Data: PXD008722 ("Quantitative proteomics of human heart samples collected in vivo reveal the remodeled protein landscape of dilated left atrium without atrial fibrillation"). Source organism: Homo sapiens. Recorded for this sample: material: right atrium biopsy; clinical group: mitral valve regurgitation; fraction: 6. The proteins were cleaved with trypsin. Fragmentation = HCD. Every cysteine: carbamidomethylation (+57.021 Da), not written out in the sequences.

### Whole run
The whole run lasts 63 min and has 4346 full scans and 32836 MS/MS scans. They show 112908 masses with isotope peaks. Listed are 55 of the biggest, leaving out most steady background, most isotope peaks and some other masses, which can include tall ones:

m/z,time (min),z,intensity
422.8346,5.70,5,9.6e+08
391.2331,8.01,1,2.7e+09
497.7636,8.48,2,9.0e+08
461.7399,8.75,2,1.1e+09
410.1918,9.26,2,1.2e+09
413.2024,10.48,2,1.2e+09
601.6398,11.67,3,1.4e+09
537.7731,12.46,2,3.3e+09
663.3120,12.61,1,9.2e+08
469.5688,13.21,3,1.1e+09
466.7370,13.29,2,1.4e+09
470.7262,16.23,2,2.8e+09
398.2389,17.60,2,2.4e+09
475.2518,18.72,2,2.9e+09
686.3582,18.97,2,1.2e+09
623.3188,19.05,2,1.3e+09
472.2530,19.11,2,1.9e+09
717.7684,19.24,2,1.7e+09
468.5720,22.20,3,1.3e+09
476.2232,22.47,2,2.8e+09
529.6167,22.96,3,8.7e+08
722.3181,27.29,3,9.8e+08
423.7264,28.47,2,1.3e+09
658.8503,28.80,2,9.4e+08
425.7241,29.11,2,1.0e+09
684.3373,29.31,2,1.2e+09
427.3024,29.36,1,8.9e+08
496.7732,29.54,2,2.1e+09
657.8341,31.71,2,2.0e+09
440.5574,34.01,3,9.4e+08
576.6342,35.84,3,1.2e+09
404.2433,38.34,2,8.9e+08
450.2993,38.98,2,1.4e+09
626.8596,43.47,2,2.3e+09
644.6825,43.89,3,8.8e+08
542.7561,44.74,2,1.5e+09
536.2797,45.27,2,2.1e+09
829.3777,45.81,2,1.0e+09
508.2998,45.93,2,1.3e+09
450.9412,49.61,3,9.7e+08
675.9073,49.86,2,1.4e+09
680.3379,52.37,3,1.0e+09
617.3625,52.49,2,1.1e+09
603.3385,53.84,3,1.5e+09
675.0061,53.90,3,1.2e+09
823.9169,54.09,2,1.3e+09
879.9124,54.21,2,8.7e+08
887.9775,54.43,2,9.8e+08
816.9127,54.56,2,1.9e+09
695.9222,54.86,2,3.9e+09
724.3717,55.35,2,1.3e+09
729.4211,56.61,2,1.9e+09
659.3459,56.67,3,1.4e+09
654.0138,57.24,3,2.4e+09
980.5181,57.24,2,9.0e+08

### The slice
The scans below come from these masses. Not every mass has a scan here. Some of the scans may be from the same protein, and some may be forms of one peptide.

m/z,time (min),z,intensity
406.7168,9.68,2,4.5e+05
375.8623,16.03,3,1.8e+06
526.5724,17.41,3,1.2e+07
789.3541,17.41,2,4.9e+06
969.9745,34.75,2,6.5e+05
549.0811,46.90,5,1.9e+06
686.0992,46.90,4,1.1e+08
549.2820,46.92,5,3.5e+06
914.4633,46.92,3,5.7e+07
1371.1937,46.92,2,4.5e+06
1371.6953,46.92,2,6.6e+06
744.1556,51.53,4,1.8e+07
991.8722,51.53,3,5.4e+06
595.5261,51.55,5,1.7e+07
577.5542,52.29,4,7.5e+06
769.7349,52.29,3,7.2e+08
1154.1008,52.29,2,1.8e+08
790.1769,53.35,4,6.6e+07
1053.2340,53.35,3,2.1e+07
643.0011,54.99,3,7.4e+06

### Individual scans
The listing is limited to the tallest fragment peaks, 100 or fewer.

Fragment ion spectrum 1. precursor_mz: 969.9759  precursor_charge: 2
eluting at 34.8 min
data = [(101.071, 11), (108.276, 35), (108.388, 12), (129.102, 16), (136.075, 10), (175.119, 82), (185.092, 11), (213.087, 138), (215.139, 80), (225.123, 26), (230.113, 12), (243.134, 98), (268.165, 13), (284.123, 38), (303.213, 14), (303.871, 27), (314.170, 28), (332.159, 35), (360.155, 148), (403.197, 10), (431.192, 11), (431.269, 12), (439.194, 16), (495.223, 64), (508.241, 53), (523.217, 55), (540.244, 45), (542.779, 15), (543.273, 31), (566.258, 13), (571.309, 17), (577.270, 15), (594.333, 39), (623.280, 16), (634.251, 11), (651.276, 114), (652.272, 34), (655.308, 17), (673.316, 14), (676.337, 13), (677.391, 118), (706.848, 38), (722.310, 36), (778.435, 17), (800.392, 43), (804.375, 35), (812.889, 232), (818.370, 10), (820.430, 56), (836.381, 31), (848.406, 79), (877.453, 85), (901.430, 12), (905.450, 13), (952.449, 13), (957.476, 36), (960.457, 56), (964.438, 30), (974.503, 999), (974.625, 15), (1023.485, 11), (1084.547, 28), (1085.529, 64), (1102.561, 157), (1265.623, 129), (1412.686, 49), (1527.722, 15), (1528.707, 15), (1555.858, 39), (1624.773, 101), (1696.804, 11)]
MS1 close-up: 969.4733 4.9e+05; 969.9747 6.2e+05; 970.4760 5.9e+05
Proposed peptides:
* ELAPDFYQPGPEYQKR picked at isotope +1 [very strong]
From: Junctophilin-2 (JPH2, Q9BR39)
Fragment assignments:
  101.071 Q immonium
  136.075 Y immonium
  175.119 y1
  185.092 int PD-CO
  213.087 int PD
  215.139 a2
  225.123 b2-H2O
  243.134 b2
  284.123 int APD
  303.213 y2
  314.170 b3
  360.155 int PDF
  431.192 int APDF
  431.269 y3
  439.194 int FYQ
  508.241 b5-H2O
  523.217 int PDFY
  542.779 y9-H2O^2
  543.273 y9-NH3^2
  594.333 y4
  651.276 int PDFYQ
  655.308 b6-H2O
  673.316 b6
  706.848 y11^2
  804.375 y13-NH3^2
  812.889 y13^2
  818.370 b7-H2O
  820.430 y6
  836.381 b7
  848.406 y14^2
  877.453 y7
  957.476 y8-NH3
  960.457 parent-H2O^2
  964.438 b8
  974.503 y8
  1084.547 y9-H2O
  1085.529 y9-NH3
  1102.561 y9
  1265.623 y10
  1412.686 y11
  1527.722 y12
  1624.773 y13

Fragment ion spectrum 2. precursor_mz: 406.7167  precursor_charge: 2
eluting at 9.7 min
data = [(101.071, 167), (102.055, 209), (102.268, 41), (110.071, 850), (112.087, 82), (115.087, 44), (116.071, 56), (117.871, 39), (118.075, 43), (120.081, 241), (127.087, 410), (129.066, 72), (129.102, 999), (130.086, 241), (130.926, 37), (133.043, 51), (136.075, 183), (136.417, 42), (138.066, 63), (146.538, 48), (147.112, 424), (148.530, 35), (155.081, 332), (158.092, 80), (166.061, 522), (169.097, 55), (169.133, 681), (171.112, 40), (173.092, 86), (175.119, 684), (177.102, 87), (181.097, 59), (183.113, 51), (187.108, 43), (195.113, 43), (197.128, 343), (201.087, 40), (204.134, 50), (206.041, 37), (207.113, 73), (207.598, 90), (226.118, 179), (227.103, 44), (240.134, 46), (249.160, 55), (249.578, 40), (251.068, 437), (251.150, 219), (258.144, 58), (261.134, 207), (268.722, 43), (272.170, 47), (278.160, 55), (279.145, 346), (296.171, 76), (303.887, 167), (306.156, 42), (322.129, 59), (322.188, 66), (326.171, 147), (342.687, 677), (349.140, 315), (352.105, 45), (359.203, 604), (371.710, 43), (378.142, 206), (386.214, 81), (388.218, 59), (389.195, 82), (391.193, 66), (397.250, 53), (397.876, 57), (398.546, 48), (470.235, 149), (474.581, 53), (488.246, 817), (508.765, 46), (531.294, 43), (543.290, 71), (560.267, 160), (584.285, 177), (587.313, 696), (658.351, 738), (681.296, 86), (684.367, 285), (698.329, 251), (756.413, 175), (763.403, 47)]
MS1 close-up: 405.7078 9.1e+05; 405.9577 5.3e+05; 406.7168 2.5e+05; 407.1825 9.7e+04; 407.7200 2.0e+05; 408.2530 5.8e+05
Proposed peptides:
* GAPVEPSR [strong]
From: Eukaryotic peptide chain release factor GTP-binding subunit ERF3B (GSPT2, Q8IYD1)
Fragment assignments:
  101.071 a2
  102.055 E immonium
  112.087 R-NH3 immonium
  129.066 b2
  158.092 y1-NH3
  175.119 y1
  226.118 b3
  326.171 int PVE
  342.687 y6^2
  359.203 y3
  470.235 y4-H2O
  488.246 y4
  587.313 y5
  684.367 y6

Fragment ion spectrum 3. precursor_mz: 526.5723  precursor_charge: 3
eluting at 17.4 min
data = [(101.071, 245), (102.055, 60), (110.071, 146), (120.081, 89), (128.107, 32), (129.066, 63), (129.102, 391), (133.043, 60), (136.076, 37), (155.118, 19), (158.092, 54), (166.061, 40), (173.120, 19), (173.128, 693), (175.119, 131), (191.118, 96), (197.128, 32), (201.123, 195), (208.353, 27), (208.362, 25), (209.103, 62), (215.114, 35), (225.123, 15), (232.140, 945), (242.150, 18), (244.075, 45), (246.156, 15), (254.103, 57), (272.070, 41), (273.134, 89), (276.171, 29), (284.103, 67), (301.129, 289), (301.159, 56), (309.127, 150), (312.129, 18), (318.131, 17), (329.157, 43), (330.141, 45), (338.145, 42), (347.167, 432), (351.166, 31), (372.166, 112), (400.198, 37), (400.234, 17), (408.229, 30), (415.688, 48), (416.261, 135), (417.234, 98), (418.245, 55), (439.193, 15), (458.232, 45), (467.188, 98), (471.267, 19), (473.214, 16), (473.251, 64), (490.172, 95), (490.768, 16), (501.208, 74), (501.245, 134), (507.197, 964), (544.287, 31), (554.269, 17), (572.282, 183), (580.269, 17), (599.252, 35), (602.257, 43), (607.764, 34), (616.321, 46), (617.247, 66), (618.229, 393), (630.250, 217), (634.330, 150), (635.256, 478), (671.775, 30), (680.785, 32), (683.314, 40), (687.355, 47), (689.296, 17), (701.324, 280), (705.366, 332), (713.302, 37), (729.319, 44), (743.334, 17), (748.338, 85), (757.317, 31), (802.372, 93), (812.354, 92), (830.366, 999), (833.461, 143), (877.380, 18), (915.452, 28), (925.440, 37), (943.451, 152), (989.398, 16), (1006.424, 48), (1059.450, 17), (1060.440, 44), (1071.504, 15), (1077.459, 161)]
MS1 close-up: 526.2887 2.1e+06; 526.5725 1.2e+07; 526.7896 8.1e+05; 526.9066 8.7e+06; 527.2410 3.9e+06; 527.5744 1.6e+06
Proposed peptides:
* TVYHAEEIQCN(deam)GR [very strong]
From: Cysteine and glycine-rich protein 3 (CSRP3, P50461)
Fragment assignments:
  101.071 Q immonium
  102.055 E immonium
  110.071 H immonium
  133.043 C(cam) immonium
  136.076 Y immonium
  158.092 y1-NH3
  173.128 a2
  175.119 y1
  201.123 b2
  209.103 int HA
  215.114 y2-NH3
  232.140 y2
  242.150 int IQ
  254.103 y4^2
  273.134 int YH-CO
  301.129 int YH
  318.131 y5^2
  329.157 y3-H2O
  330.141 y3-NH3
  338.145 int HAE
  347.167 y3
  351.166 b6^2
  372.166 int YHA
  400.198 int VYH
  415.688 b7^2
  439.193 y7^2
  467.188 int HAEE
  473.251 a4
  490.172 y4-NH3
  501.208 int YHAE
  501.245 b4
  507.197 y4
  544.287 a5
  554.269 b5-H2O
  572.282 b5
  599.252 y10-NH3^2
  607.764 y10^2
  618.229 y5-NH3
  635.256 y5
  680.785 y11-NH3^2
  683.314 b6-H2O
  689.296 y11^2
  701.324 b6
  748.338 y6
  802.372 a7
  812.354 b7-H2O
  830.366 b7
  877.380 y7
  915.452 a8
  925.440 b8-H2O
  943.451 b8
  989.398 y8-NH3
  1006.424 y8
  1059.450 y9-H2O
  1060.440 y9-NH3
  1071.504 b9
  1077.459 y9

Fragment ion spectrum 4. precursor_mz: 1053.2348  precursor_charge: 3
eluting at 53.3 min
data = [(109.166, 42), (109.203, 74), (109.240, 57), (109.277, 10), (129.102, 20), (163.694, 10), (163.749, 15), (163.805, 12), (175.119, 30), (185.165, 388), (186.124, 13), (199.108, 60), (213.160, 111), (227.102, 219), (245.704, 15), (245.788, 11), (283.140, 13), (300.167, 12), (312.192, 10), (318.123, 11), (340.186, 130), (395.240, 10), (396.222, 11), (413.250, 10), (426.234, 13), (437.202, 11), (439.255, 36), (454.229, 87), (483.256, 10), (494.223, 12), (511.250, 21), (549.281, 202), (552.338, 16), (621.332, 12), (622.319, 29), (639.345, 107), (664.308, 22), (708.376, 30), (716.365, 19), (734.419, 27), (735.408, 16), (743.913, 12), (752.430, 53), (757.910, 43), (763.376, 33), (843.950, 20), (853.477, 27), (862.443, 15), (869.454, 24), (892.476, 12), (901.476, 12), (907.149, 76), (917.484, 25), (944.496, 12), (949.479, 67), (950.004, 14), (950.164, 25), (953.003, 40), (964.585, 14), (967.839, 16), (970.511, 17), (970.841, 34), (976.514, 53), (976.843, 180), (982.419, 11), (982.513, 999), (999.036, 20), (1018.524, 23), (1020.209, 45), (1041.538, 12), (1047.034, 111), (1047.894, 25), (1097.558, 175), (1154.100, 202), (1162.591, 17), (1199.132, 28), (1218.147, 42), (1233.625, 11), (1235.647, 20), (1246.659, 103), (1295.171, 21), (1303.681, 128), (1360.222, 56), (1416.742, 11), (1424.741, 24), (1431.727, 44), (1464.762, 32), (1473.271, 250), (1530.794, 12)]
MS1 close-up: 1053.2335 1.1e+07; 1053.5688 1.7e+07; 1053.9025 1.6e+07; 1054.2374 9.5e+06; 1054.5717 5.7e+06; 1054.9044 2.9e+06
Proposed peptides:
* VIPELNGKLTGMAFRVPTANVSVVDLTCR [very strong]
From: Glyceraldehyde-3-phosphate dehydrogenase (GAPDH, P04406)
Fragment assignments:
  175.119 y1
  185.165 a2
  186.124 int GK
  199.108 int PT
  213.160 b2
  227.102 int PE
  300.167 int NGK
  318.123 y2-NH3
  340.186 int IPE
  413.250 int LNGK
  439.255 b4
  454.229 int PELN
  483.256 int PTANV
  511.250 int PELNG
  549.281 y4
  552.338 b5
  639.345 int PELNGK
  664.308 y5
  716.365 y13^2
  763.376 y6
  843.950 y15^2
  862.443 y7
  917.484 y16^2
  944.496 y17-NH3^2
  949.479 y8
  950.164 y26^3
  953.003 y17^2
  964.585 b9
  982.513 y27^3
  1018.524 y18^2
  1020.209 y28^3
  1047.034 y19^2
  1097.558 y20^2
  1154.100 y21^2
  1162.591 y10
  1218.147 y22^2
  1233.625 y11
  1246.659 y23^2
  1295.171 y24-NH3^2
  1303.681 y24^2
  1360.222 y25^2
  1424.741 y26^2
  1431.727 y13
  1464.762 y27-NH3^2
  1473.271 y27^2
  1530.794 y14

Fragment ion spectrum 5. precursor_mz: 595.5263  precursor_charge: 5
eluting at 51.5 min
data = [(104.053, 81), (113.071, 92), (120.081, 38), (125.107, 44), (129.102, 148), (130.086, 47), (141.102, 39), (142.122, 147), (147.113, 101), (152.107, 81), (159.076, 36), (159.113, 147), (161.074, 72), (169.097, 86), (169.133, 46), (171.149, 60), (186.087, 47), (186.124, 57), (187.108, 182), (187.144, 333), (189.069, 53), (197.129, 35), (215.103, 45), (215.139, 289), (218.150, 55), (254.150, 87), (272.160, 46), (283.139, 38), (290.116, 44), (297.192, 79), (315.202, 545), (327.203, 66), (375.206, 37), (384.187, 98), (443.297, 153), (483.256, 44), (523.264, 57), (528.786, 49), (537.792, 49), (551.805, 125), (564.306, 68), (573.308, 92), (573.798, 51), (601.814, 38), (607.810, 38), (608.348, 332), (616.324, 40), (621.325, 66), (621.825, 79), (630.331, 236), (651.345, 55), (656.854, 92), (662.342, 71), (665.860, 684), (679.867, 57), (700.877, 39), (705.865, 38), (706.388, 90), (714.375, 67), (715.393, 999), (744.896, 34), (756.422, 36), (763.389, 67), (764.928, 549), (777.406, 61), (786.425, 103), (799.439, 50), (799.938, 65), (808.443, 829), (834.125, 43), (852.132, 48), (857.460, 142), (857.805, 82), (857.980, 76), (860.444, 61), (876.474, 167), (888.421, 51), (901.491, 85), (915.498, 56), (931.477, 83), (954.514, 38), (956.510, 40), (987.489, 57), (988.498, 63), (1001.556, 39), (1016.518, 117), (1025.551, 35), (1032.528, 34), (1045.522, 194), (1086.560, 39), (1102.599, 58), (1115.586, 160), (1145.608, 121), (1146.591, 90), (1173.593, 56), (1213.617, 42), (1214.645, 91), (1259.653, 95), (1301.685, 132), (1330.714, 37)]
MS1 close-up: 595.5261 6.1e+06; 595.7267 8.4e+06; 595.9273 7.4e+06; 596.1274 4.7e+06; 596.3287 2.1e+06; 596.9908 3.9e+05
Proposed peptides:
* LTGMAFRVPTANVSVVDLTCRLEKPAK [very strong]
From: Glyceraldehyde-3-phosphate dehydrogenase (GAPDH, P04406)
Fragment assignments:
  104.053 M immonium
  120.081 F immonium
  129.102 y1-H2O
  130.086 y1-NH3
  141.102 int PA-CO
  147.113 y1
  159.076 int TG
  159.113 int VS-CO
  161.074 int GM-CO
  169.097 int PA
  186.087 int AN
  187.108 int VS
  187.144 a2
  189.069 int GM
  197.129 b2-H2O
  215.103 int VD
  215.139 b2
  218.150 y2
  254.150 b3-H2O
  272.160 b3
  290.116 int TGM
  297.192 y3-H2O
  315.202 y3
  384.187 int PTAN
  443.297 y4
  483.256 int PTANV
  528.786 b10-H2O^2
  537.792 b10^2
  551.805 y9^2
  564.306 b11-H2O^2
  573.308 b11^2
  608.348 y10^2
  621.325 b12-H2O^2
  621.825 b12-H2O^2 13C
  630.331 b12^2
  656.854 y11-H2O^2
  665.860 y11^2
  679.867 b13^2
  706.388 y12-H2O^2
  714.375 b14-H2O^2
  715.393 y12^2
  756.422 y13-NH3^2
  764.928 y13^2
  777.406 b7
  799.439 y14-H2O^2
  799.938 y14-NH3^2
  808.443 y14^2
  834.125 y22^3
  857.805 y23^3
  857.980 y15^2
  876.474 b8
  901.491 y24^3
  1001.556 y8
  1102.599 y9
  1145.608 b11
  1259.653 b12
  1330.714 y11

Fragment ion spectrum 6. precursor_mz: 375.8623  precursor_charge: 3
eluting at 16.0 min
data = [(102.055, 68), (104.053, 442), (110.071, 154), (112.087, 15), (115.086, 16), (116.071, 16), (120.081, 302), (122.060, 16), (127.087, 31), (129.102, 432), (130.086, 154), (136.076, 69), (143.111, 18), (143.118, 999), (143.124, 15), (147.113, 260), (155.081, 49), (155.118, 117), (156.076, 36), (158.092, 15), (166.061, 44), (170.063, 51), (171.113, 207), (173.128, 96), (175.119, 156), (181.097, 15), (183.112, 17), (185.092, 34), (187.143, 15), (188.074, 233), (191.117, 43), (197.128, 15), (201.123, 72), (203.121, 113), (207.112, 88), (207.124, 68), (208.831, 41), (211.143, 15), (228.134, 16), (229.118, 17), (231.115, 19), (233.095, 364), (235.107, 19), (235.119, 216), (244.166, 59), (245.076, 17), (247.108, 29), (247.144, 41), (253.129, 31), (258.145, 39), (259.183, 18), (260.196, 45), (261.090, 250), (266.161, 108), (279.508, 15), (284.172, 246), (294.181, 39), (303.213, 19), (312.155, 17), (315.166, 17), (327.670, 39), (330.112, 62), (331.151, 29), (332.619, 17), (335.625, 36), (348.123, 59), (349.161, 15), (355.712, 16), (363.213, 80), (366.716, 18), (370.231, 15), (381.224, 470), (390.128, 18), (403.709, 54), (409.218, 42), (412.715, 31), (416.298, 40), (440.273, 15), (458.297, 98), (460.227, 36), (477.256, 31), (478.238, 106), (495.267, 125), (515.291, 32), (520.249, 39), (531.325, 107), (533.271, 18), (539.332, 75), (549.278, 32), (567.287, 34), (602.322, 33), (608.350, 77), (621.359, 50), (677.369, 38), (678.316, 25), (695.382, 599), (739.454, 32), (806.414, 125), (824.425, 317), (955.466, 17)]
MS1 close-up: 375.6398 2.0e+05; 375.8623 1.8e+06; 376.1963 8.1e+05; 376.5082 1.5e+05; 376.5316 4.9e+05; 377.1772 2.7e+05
Proposed peptides:
* AVMESINPHK [very strong]
From: Elongator complex protein 1 (ELP1, O95163)
Fragment assignments:
  102.055 E immonium
  104.053 M immonium
  110.071 H immonium
  129.102 y1-H2O
  130.086 y1-NH3
  143.118 a2
  147.113 y1
  171.113 b2
  173.128 int SI-CO
  183.112 int SI-H2O
  191.117 y3^2
  201.123 int SI
  203.121 int VM-CO
  207.124 int PH-CO
  228.134 int IN
  231.115 int VM
  233.095 int ME-CO
  235.119 int PH
  261.090 int ME
  266.161 y2-H2O
  284.172 y2
  315.166 int SIN
  330.112 int MES-H2O
  348.123 int MES
  349.161 int NPH
  363.213 y3-H2O
  381.224 y3
  403.709 y7-H2O^2
  412.715 y7^2
  477.256 y4-H2O
  478.238 y8^2
  495.267 y4
  608.350 y5
  677.369 y6-H2O
  695.382 y6
  806.414 y7-H2O
  824.425 y7
  955.466 y8

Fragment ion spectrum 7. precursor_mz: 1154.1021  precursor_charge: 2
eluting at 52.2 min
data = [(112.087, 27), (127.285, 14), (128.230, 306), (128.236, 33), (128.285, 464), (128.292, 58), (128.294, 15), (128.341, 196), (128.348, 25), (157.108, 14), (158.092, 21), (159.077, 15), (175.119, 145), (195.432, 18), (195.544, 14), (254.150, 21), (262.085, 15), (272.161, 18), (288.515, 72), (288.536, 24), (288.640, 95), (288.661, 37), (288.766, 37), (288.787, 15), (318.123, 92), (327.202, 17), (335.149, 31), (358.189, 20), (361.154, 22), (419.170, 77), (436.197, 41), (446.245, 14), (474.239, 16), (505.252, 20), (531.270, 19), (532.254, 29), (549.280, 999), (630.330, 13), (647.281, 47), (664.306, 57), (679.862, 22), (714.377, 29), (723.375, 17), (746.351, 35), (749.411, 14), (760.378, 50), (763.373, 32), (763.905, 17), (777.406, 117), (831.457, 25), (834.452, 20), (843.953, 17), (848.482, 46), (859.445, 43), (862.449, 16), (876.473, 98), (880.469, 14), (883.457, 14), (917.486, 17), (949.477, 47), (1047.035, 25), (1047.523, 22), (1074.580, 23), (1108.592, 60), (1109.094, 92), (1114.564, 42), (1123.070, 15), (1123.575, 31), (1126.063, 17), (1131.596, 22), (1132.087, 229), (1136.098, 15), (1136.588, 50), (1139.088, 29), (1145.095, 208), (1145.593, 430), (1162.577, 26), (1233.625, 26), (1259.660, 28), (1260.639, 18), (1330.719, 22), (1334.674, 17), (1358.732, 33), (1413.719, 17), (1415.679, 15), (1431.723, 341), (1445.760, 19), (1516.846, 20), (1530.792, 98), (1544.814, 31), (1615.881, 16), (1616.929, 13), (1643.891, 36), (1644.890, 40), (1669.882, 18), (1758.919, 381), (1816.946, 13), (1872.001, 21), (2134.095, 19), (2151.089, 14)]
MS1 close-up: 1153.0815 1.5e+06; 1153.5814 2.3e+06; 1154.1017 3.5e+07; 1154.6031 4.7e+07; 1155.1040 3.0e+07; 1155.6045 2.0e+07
Relative to scan 5, this peptide measures about 666.41 Da lighter. Recurring here: scan 5's b3, b7, b8, b12, b12^2 and b13^2. Shifted by that mass: scan 5's y8 to 335.149 (y2 here), y9 to 436.197 (y3 here), y11 to 664.306 (y5 here).
Proposed peptides:
* LTGMAFRVPTANVSVVDLTCR [very strong]
From: Glyceraldehyde-3-phosphate dehydrogenase (GAPDH, P04406)
Fragment assignments:
  112.087 R-NH3 immonium
  157.108 y1-H2O
  158.092 y1-NH3
  159.077 int TG
  175.119 y1
  254.150 b3-H2O
  262.085 int TC
  272.161 b3
  318.123 y2-NH3
  335.149 y2
  361.154 int TGMA
  419.170 y3-NH3
  436.197 y3
  446.245 a5
  474.239 b5
  531.270 y4-H2O
  532.254 y4-NH3
  549.280 y4
  630.330 b12^2
  647.281 y5-NH3
  664.306 y5
  679.862 b13^2
  714.377 b14-H2O^2
  723.375 b14^2
  746.351 y6-NH3
  749.411 a7
  760.378 b7-NH3
  763.373 y6
  763.905 b15-H2O^2
  777.406 b7
  843.953 y15^2
  848.482 a8
  859.445 b8-NH3
  862.449 y7
  876.473 b8
  917.486 y16^2
  949.477 y8
  1047.035 y19^2
  1074.580 b10
  1145.095 parent-H2O^2
  1145.593 parent-H2O^2 13C
  1162.577 y10
  1233.625 y11
  1259.660 b12
  1334.674 y12
  1358.732 b13
  1413.719 y13-H2O
  1431.723 y13
  1445.760 b14
  1530.792 y14
  1544.814 b15
  1643.891 b16
  1644.890 b16 13C
  1669.882 y15-NH3
  1758.919 b17
  1816.946 y16-NH3
  1872.001 b18

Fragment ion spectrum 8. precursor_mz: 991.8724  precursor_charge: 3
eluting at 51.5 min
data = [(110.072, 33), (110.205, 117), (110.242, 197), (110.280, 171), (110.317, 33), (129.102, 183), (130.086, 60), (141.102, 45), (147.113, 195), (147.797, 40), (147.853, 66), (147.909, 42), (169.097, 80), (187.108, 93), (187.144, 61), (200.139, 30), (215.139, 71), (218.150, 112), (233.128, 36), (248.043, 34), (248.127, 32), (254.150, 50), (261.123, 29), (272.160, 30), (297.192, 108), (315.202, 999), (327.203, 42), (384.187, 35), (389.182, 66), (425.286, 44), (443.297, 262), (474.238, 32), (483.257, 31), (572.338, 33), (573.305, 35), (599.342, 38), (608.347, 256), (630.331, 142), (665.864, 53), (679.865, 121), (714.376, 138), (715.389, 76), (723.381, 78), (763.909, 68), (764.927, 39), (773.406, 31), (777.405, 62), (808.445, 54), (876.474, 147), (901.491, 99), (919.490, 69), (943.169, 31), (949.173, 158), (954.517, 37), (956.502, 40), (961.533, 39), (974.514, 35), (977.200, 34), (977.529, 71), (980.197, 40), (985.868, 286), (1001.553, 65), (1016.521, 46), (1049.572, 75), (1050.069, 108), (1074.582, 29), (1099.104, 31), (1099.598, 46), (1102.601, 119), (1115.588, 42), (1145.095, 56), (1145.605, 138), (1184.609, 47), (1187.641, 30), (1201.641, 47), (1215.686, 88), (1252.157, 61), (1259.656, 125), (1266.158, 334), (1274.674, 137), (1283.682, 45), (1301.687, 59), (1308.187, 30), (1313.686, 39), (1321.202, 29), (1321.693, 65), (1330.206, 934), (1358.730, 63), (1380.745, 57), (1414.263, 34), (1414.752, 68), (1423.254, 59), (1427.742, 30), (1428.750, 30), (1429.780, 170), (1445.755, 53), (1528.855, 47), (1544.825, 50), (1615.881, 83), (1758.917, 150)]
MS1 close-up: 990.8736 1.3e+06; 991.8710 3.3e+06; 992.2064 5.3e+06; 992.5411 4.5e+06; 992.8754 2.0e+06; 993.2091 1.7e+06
The same neutral mass as scan 5, in a different charge state and at about the same time. Shared peaks include that scan's y8, y9, y10^2, y11^2, y12^2, y13^2, y14^2 and y24^3.
Proposed peptides:
* LTGMAFRVPTANVSVVDLTCRLEKPAK [very strong]
From: Glyceraldehyde-3-phosphate dehydrogenase (GAPDH, P04406)
Fragment assignments:
  129.102 y1-H2O
  130.086 y1-NH3
  141.102 int PA-CO
  147.113 y1
  169.097 int PA
  187.108 int VS
  187.144 a2
  200.139 y2-H2O
  215.139 b2
  218.150 y2
  254.150 b3-H2O
  272.160 b3
  297.192 y3-H2O
  315.202 y3
  384.187 int PTAN
  425.286 y4-H2O
  443.297 y4
  474.238 b5
  483.257 int PTANV
  572.338 y5
  573.305 b11^2
  599.342 y10-H2O^2
  608.347 y10^2
  630.331 b12^2
  665.864 y11^2
  679.865 b13^2
  714.376 b14-H2O^2
  715.389 y12^2
  723.381 b14^2
  763.909 b15-H2O^2
  764.927 y13^2
  777.405 b7
  808.445 y14^2
  876.474 b8
  901.491 y24^3
  956.502 b9-NH3
  985.868 parent-H2O^3
  1001.553 y8
  1049.572 y19^2
  1050.069 y19^2 13C
  1074.582 b10
  1099.104 y20^2
  1099.598 y20^2 13C
  1102.601 y9
  1145.095 b21^2
  1145.605 b11
  1201.641 b22^2
  1215.686 y10
  1259.656 b12
  1266.158 b23^2
  1313.686 y11-NH3
  1321.202 b24-H2O^2
  1321.693 b24-NH3^2
  1330.206 b24^2
  1358.730 b13
  1427.742 b14-H2O
  1428.750 b14-H2O 13C
  1429.780 y12
  1445.755 b14
  1528.855 y13
  1544.825 b15
  1615.881 y14
  1758.917 b17

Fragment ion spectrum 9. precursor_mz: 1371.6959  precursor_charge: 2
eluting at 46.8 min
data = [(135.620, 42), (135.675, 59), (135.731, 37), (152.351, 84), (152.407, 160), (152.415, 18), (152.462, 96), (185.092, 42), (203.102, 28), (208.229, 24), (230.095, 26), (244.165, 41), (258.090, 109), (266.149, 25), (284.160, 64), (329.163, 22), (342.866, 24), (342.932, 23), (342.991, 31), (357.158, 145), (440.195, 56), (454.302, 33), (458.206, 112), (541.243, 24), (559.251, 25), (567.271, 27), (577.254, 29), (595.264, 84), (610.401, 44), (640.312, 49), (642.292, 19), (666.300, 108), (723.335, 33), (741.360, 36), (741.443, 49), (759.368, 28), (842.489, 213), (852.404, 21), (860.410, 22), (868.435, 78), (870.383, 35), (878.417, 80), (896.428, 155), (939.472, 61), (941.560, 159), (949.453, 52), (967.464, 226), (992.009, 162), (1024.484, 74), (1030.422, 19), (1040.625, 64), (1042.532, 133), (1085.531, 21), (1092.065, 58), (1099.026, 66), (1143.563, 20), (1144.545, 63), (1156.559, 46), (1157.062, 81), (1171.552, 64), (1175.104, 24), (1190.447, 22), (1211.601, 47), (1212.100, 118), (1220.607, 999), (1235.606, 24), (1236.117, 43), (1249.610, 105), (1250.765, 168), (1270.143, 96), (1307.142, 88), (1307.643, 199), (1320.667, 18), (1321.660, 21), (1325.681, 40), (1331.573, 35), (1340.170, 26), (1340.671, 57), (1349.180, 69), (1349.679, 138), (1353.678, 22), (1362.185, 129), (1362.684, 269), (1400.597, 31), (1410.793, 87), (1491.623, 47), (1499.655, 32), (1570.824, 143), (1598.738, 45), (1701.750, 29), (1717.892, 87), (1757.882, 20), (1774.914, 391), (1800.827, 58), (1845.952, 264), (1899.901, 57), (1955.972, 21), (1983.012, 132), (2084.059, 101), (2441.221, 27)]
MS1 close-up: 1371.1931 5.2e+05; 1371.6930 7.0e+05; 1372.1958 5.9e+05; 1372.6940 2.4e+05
Proposed peptides:
* TTVPCVTHAGFCCPLVVTMRPIPK picked at isotope +1 [very strong]
From: D-glutamate cyclase, mitochondrial (DGLUCY, Q7Z3D6)
Fragment assignments:
  185.092 b2-H2O
  203.102 b2
  230.095 int PC-CO
  244.165 y2
  258.090 int PC
  284.160 b3-H2O
  357.158 int VPC
  454.302 y4
  458.206 int TVPC
  541.243 b5-H2O
  559.251 b5
  595.264 int PCVTH
  610.401 y5
  640.312 b6-H2O
  666.300 b12^2
  741.360 b7-H2O
  741.443 y6
  759.368 b7
  842.489 y7
  868.435 a8
  878.417 b8-H2O
  896.428 b8
  939.472 a9
  941.560 y8
  949.453 b9-H2O
  967.464 b9
  992.009 y17^2
  1024.484 b10
  1040.625 y9
  1042.532 y18^2
  1092.065 y19^2
  1143.563 a11
  1144.545 b20^2
  1171.552 b11
  1211.601 y21-H2O^2
  1212.100 y21-NH3^2
  1220.607 y21^2
  1249.610 b22^2
  1250.765 y11
  1270.143 y22^2
  1320.667 y23^2
  1331.573 b12
  1362.185 parent-H2O^2
  1362.684 parent-NH3^2
  1410.793 y12
  1491.623 b13
  1570.824 y13
  1701.750 b15
  1717.892 y14
  1757.882 y15-NH3
  1774.914 y15
  1800.827 b16
  1845.952 y16
  1899.901 b17
  1983.012 y17
  2084.059 y18

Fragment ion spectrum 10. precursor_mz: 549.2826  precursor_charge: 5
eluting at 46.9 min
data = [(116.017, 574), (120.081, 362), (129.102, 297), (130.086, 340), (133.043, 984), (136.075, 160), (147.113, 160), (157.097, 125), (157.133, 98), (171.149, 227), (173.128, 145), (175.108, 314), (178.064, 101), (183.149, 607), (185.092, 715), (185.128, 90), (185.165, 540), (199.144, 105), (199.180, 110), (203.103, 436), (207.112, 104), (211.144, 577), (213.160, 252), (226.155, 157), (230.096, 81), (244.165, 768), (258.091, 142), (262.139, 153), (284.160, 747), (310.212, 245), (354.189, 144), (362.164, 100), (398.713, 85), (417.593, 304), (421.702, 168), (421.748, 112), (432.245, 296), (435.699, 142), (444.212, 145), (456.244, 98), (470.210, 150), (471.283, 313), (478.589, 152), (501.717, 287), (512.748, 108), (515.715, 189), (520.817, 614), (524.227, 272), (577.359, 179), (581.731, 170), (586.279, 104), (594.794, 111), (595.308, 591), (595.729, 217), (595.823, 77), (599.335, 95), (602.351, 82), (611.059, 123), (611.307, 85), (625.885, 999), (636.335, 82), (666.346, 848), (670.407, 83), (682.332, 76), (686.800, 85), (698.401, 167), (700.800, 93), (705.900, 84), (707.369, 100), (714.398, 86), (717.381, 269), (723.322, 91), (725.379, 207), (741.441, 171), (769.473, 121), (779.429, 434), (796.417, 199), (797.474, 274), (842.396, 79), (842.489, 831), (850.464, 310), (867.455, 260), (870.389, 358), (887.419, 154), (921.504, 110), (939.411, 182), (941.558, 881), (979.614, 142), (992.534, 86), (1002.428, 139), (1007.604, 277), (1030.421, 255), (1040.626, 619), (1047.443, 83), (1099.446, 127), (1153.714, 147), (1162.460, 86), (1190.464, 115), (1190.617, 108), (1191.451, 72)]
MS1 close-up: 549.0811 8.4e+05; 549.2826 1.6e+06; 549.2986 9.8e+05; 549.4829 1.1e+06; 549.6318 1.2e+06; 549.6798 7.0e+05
Proposed peptides:
* TTVPCVTHAGFCCPLVVTMRPIPK picked at isotope +1 [very strong]
From: D-glutamate cyclase, mitochondrial (DGLUCY, Q7Z3D6)
Fragment assignments:
  120.081 F immonium
  129.102 y1-H2O
  130.086 y1-NH3
  133.043 C(cam) immonium
  147.113 y1
  175.108 a2
  185.092 b2-H2O
  203.103 b2
  226.155 y2-H2O
  244.165 y2
  284.160 b3-H2O
  310.212 int PLV
  417.593 y11^3
  421.748 y7^2
  471.283 y8^2
  512.748 b10^2
  520.817 y9^2
  577.359 y10^2
  586.279 b11^2
  625.885 y11^2
  705.900 y12^2
  741.441 y6
  842.489 y7
  941.558 y8
  1040.626 y9
  1153.714 y10

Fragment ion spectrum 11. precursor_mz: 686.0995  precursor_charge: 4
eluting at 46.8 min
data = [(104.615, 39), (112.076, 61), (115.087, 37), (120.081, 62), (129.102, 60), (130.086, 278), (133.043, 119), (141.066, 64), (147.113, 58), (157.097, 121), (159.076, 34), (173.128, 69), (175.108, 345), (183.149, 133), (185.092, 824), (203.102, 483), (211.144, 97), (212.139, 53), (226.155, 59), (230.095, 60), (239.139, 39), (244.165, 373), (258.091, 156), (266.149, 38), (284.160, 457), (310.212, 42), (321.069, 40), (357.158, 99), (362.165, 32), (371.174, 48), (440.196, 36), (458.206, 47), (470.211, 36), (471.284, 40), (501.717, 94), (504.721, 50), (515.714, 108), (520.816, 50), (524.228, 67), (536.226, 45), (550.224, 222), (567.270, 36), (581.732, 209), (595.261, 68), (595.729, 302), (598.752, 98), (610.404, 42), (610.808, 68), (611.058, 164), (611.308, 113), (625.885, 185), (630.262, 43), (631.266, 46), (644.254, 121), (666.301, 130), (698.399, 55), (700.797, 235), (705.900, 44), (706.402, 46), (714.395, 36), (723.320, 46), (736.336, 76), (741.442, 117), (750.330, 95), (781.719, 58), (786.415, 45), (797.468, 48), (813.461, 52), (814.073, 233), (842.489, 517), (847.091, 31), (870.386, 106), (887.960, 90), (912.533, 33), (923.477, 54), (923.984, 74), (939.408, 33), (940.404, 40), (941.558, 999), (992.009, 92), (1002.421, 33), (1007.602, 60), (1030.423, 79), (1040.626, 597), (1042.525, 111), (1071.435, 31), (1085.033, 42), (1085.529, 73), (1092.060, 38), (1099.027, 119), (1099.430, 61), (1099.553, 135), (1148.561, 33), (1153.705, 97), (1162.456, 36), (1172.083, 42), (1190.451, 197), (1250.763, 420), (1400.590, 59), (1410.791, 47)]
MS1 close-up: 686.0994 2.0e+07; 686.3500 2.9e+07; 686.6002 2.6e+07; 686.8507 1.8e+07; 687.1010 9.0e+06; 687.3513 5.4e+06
Proposed peptides:
* TTVPCVTHAGFCCPLVVTMRPIPK [very strong]
From: D-glutamate cyclase, mitochondrial (DGLUCY, Q7Z3D6)
Fragment assignments:
  120.081 F immonium
  129.102 y1-H2O
  130.086 y1-NH3
  133.043 C(cam) immonium
  147.113 y1
  175.108 a2
  183.149 int PL-CO
  185.092 b2-H2O
  203.102 b2
  211.144 int PL
  226.155 y2-H2O
  230.095 int PC-CO
  244.165 y2
  258.091 int PC
  284.160 b3-H2O
  310.212 int PLV
  321.069 int CC
  357.158 int VPC
  371.174 int CPL
  458.206 int TVPC
  471.284 y8^2
  520.816 y9^2
  595.261 int PCVTH
  610.404 y5
  610.808 y21^4
  611.058 y21^4 13C
  611.308 y21^4 13C2
  625.885 y11^2
  666.301 b12^2
  705.900 y12^2
  706.402 y12^2 13C
  741.442 y6
  781.719 y20^3
  814.073 y21^3
  842.489 y7
  847.091 y22^3
  887.960 y15^2
  923.477 y16^2
  923.984 y16^2 13C
  941.558 y8
  992.009 y17^2
  1040.626 y9
  1042.525 y18^2
  1092.060 y19^2
  1153.705 y10
  1172.083 y20^2
  1250.763 y11
  1410.791 y12

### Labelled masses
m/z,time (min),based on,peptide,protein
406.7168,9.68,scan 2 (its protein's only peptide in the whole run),GAPVEPSR,GSPT2 (rests on one peptide)
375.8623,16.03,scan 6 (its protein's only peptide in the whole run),AVMESINPHK,ELP1 (rests on one peptide)
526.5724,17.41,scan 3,TVYHAEEIQCN(deam)GR,CSRP3
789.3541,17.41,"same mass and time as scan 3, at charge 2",TVYHAEEIQCN(deam)GR,CSRP3
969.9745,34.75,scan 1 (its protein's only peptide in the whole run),ELAPDFYQPGPEYQKR picked at isotope +1,JPH2 (rests on one peptide)
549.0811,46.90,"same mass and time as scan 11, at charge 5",TTVPCVTHAGFCCPLVVTMRPIPK,DGLUCY
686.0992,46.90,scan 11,TTVPCVTHAGFCCPLVVTMRPIPK,DGLUCY
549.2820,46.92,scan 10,TTVPCVTHAGFCCPLVVTMRPIPK picked at isotope +1,DGLUCY
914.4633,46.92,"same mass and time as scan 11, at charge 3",TTVPCVTHAGFCCPLVVTMRPIPK,DGLUCY
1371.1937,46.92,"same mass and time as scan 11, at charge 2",TTVPCVTHAGFCCPLVVTMRPIPK,DGLUCY
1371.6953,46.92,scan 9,TTVPCVTHAGFCCPLVVTMRPIPK picked at isotope +1,DGLUCY
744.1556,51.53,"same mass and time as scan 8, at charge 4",LTGMAFRVPTANVSVVDLTCRLEKPAK,GAPDH
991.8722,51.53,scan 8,LTGMAFRVPTANVSVVDLTCRLEKPAK,GAPDH
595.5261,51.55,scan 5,LTGMAFRVPTANVSVVDLTCRLEKPAK,GAPDH
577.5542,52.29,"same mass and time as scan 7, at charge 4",LTGMAFRVPTANVSVVDLTCR,GAPDH
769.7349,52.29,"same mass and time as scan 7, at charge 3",LTGMAFRVPTANVSVVDLTCR,GAPDH
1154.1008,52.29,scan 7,LTGMAFRVPTANVSVVDLTCR,GAPDH
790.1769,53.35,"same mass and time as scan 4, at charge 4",VIPELNGKLTGMAFRVPTANVSVVDLTCR,GAPDH
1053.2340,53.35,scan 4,VIPELNGKLTGMAFRVPTANVSVVDLTCR,GAPDH
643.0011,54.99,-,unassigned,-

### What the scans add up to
- Scans 4, 5, 7 and 8: 3 peptides of Glyceraldehyde-3-phosphate dehydrogenase (GAPDH, P04406). These scans cover residues 220-254 of its 335 residues.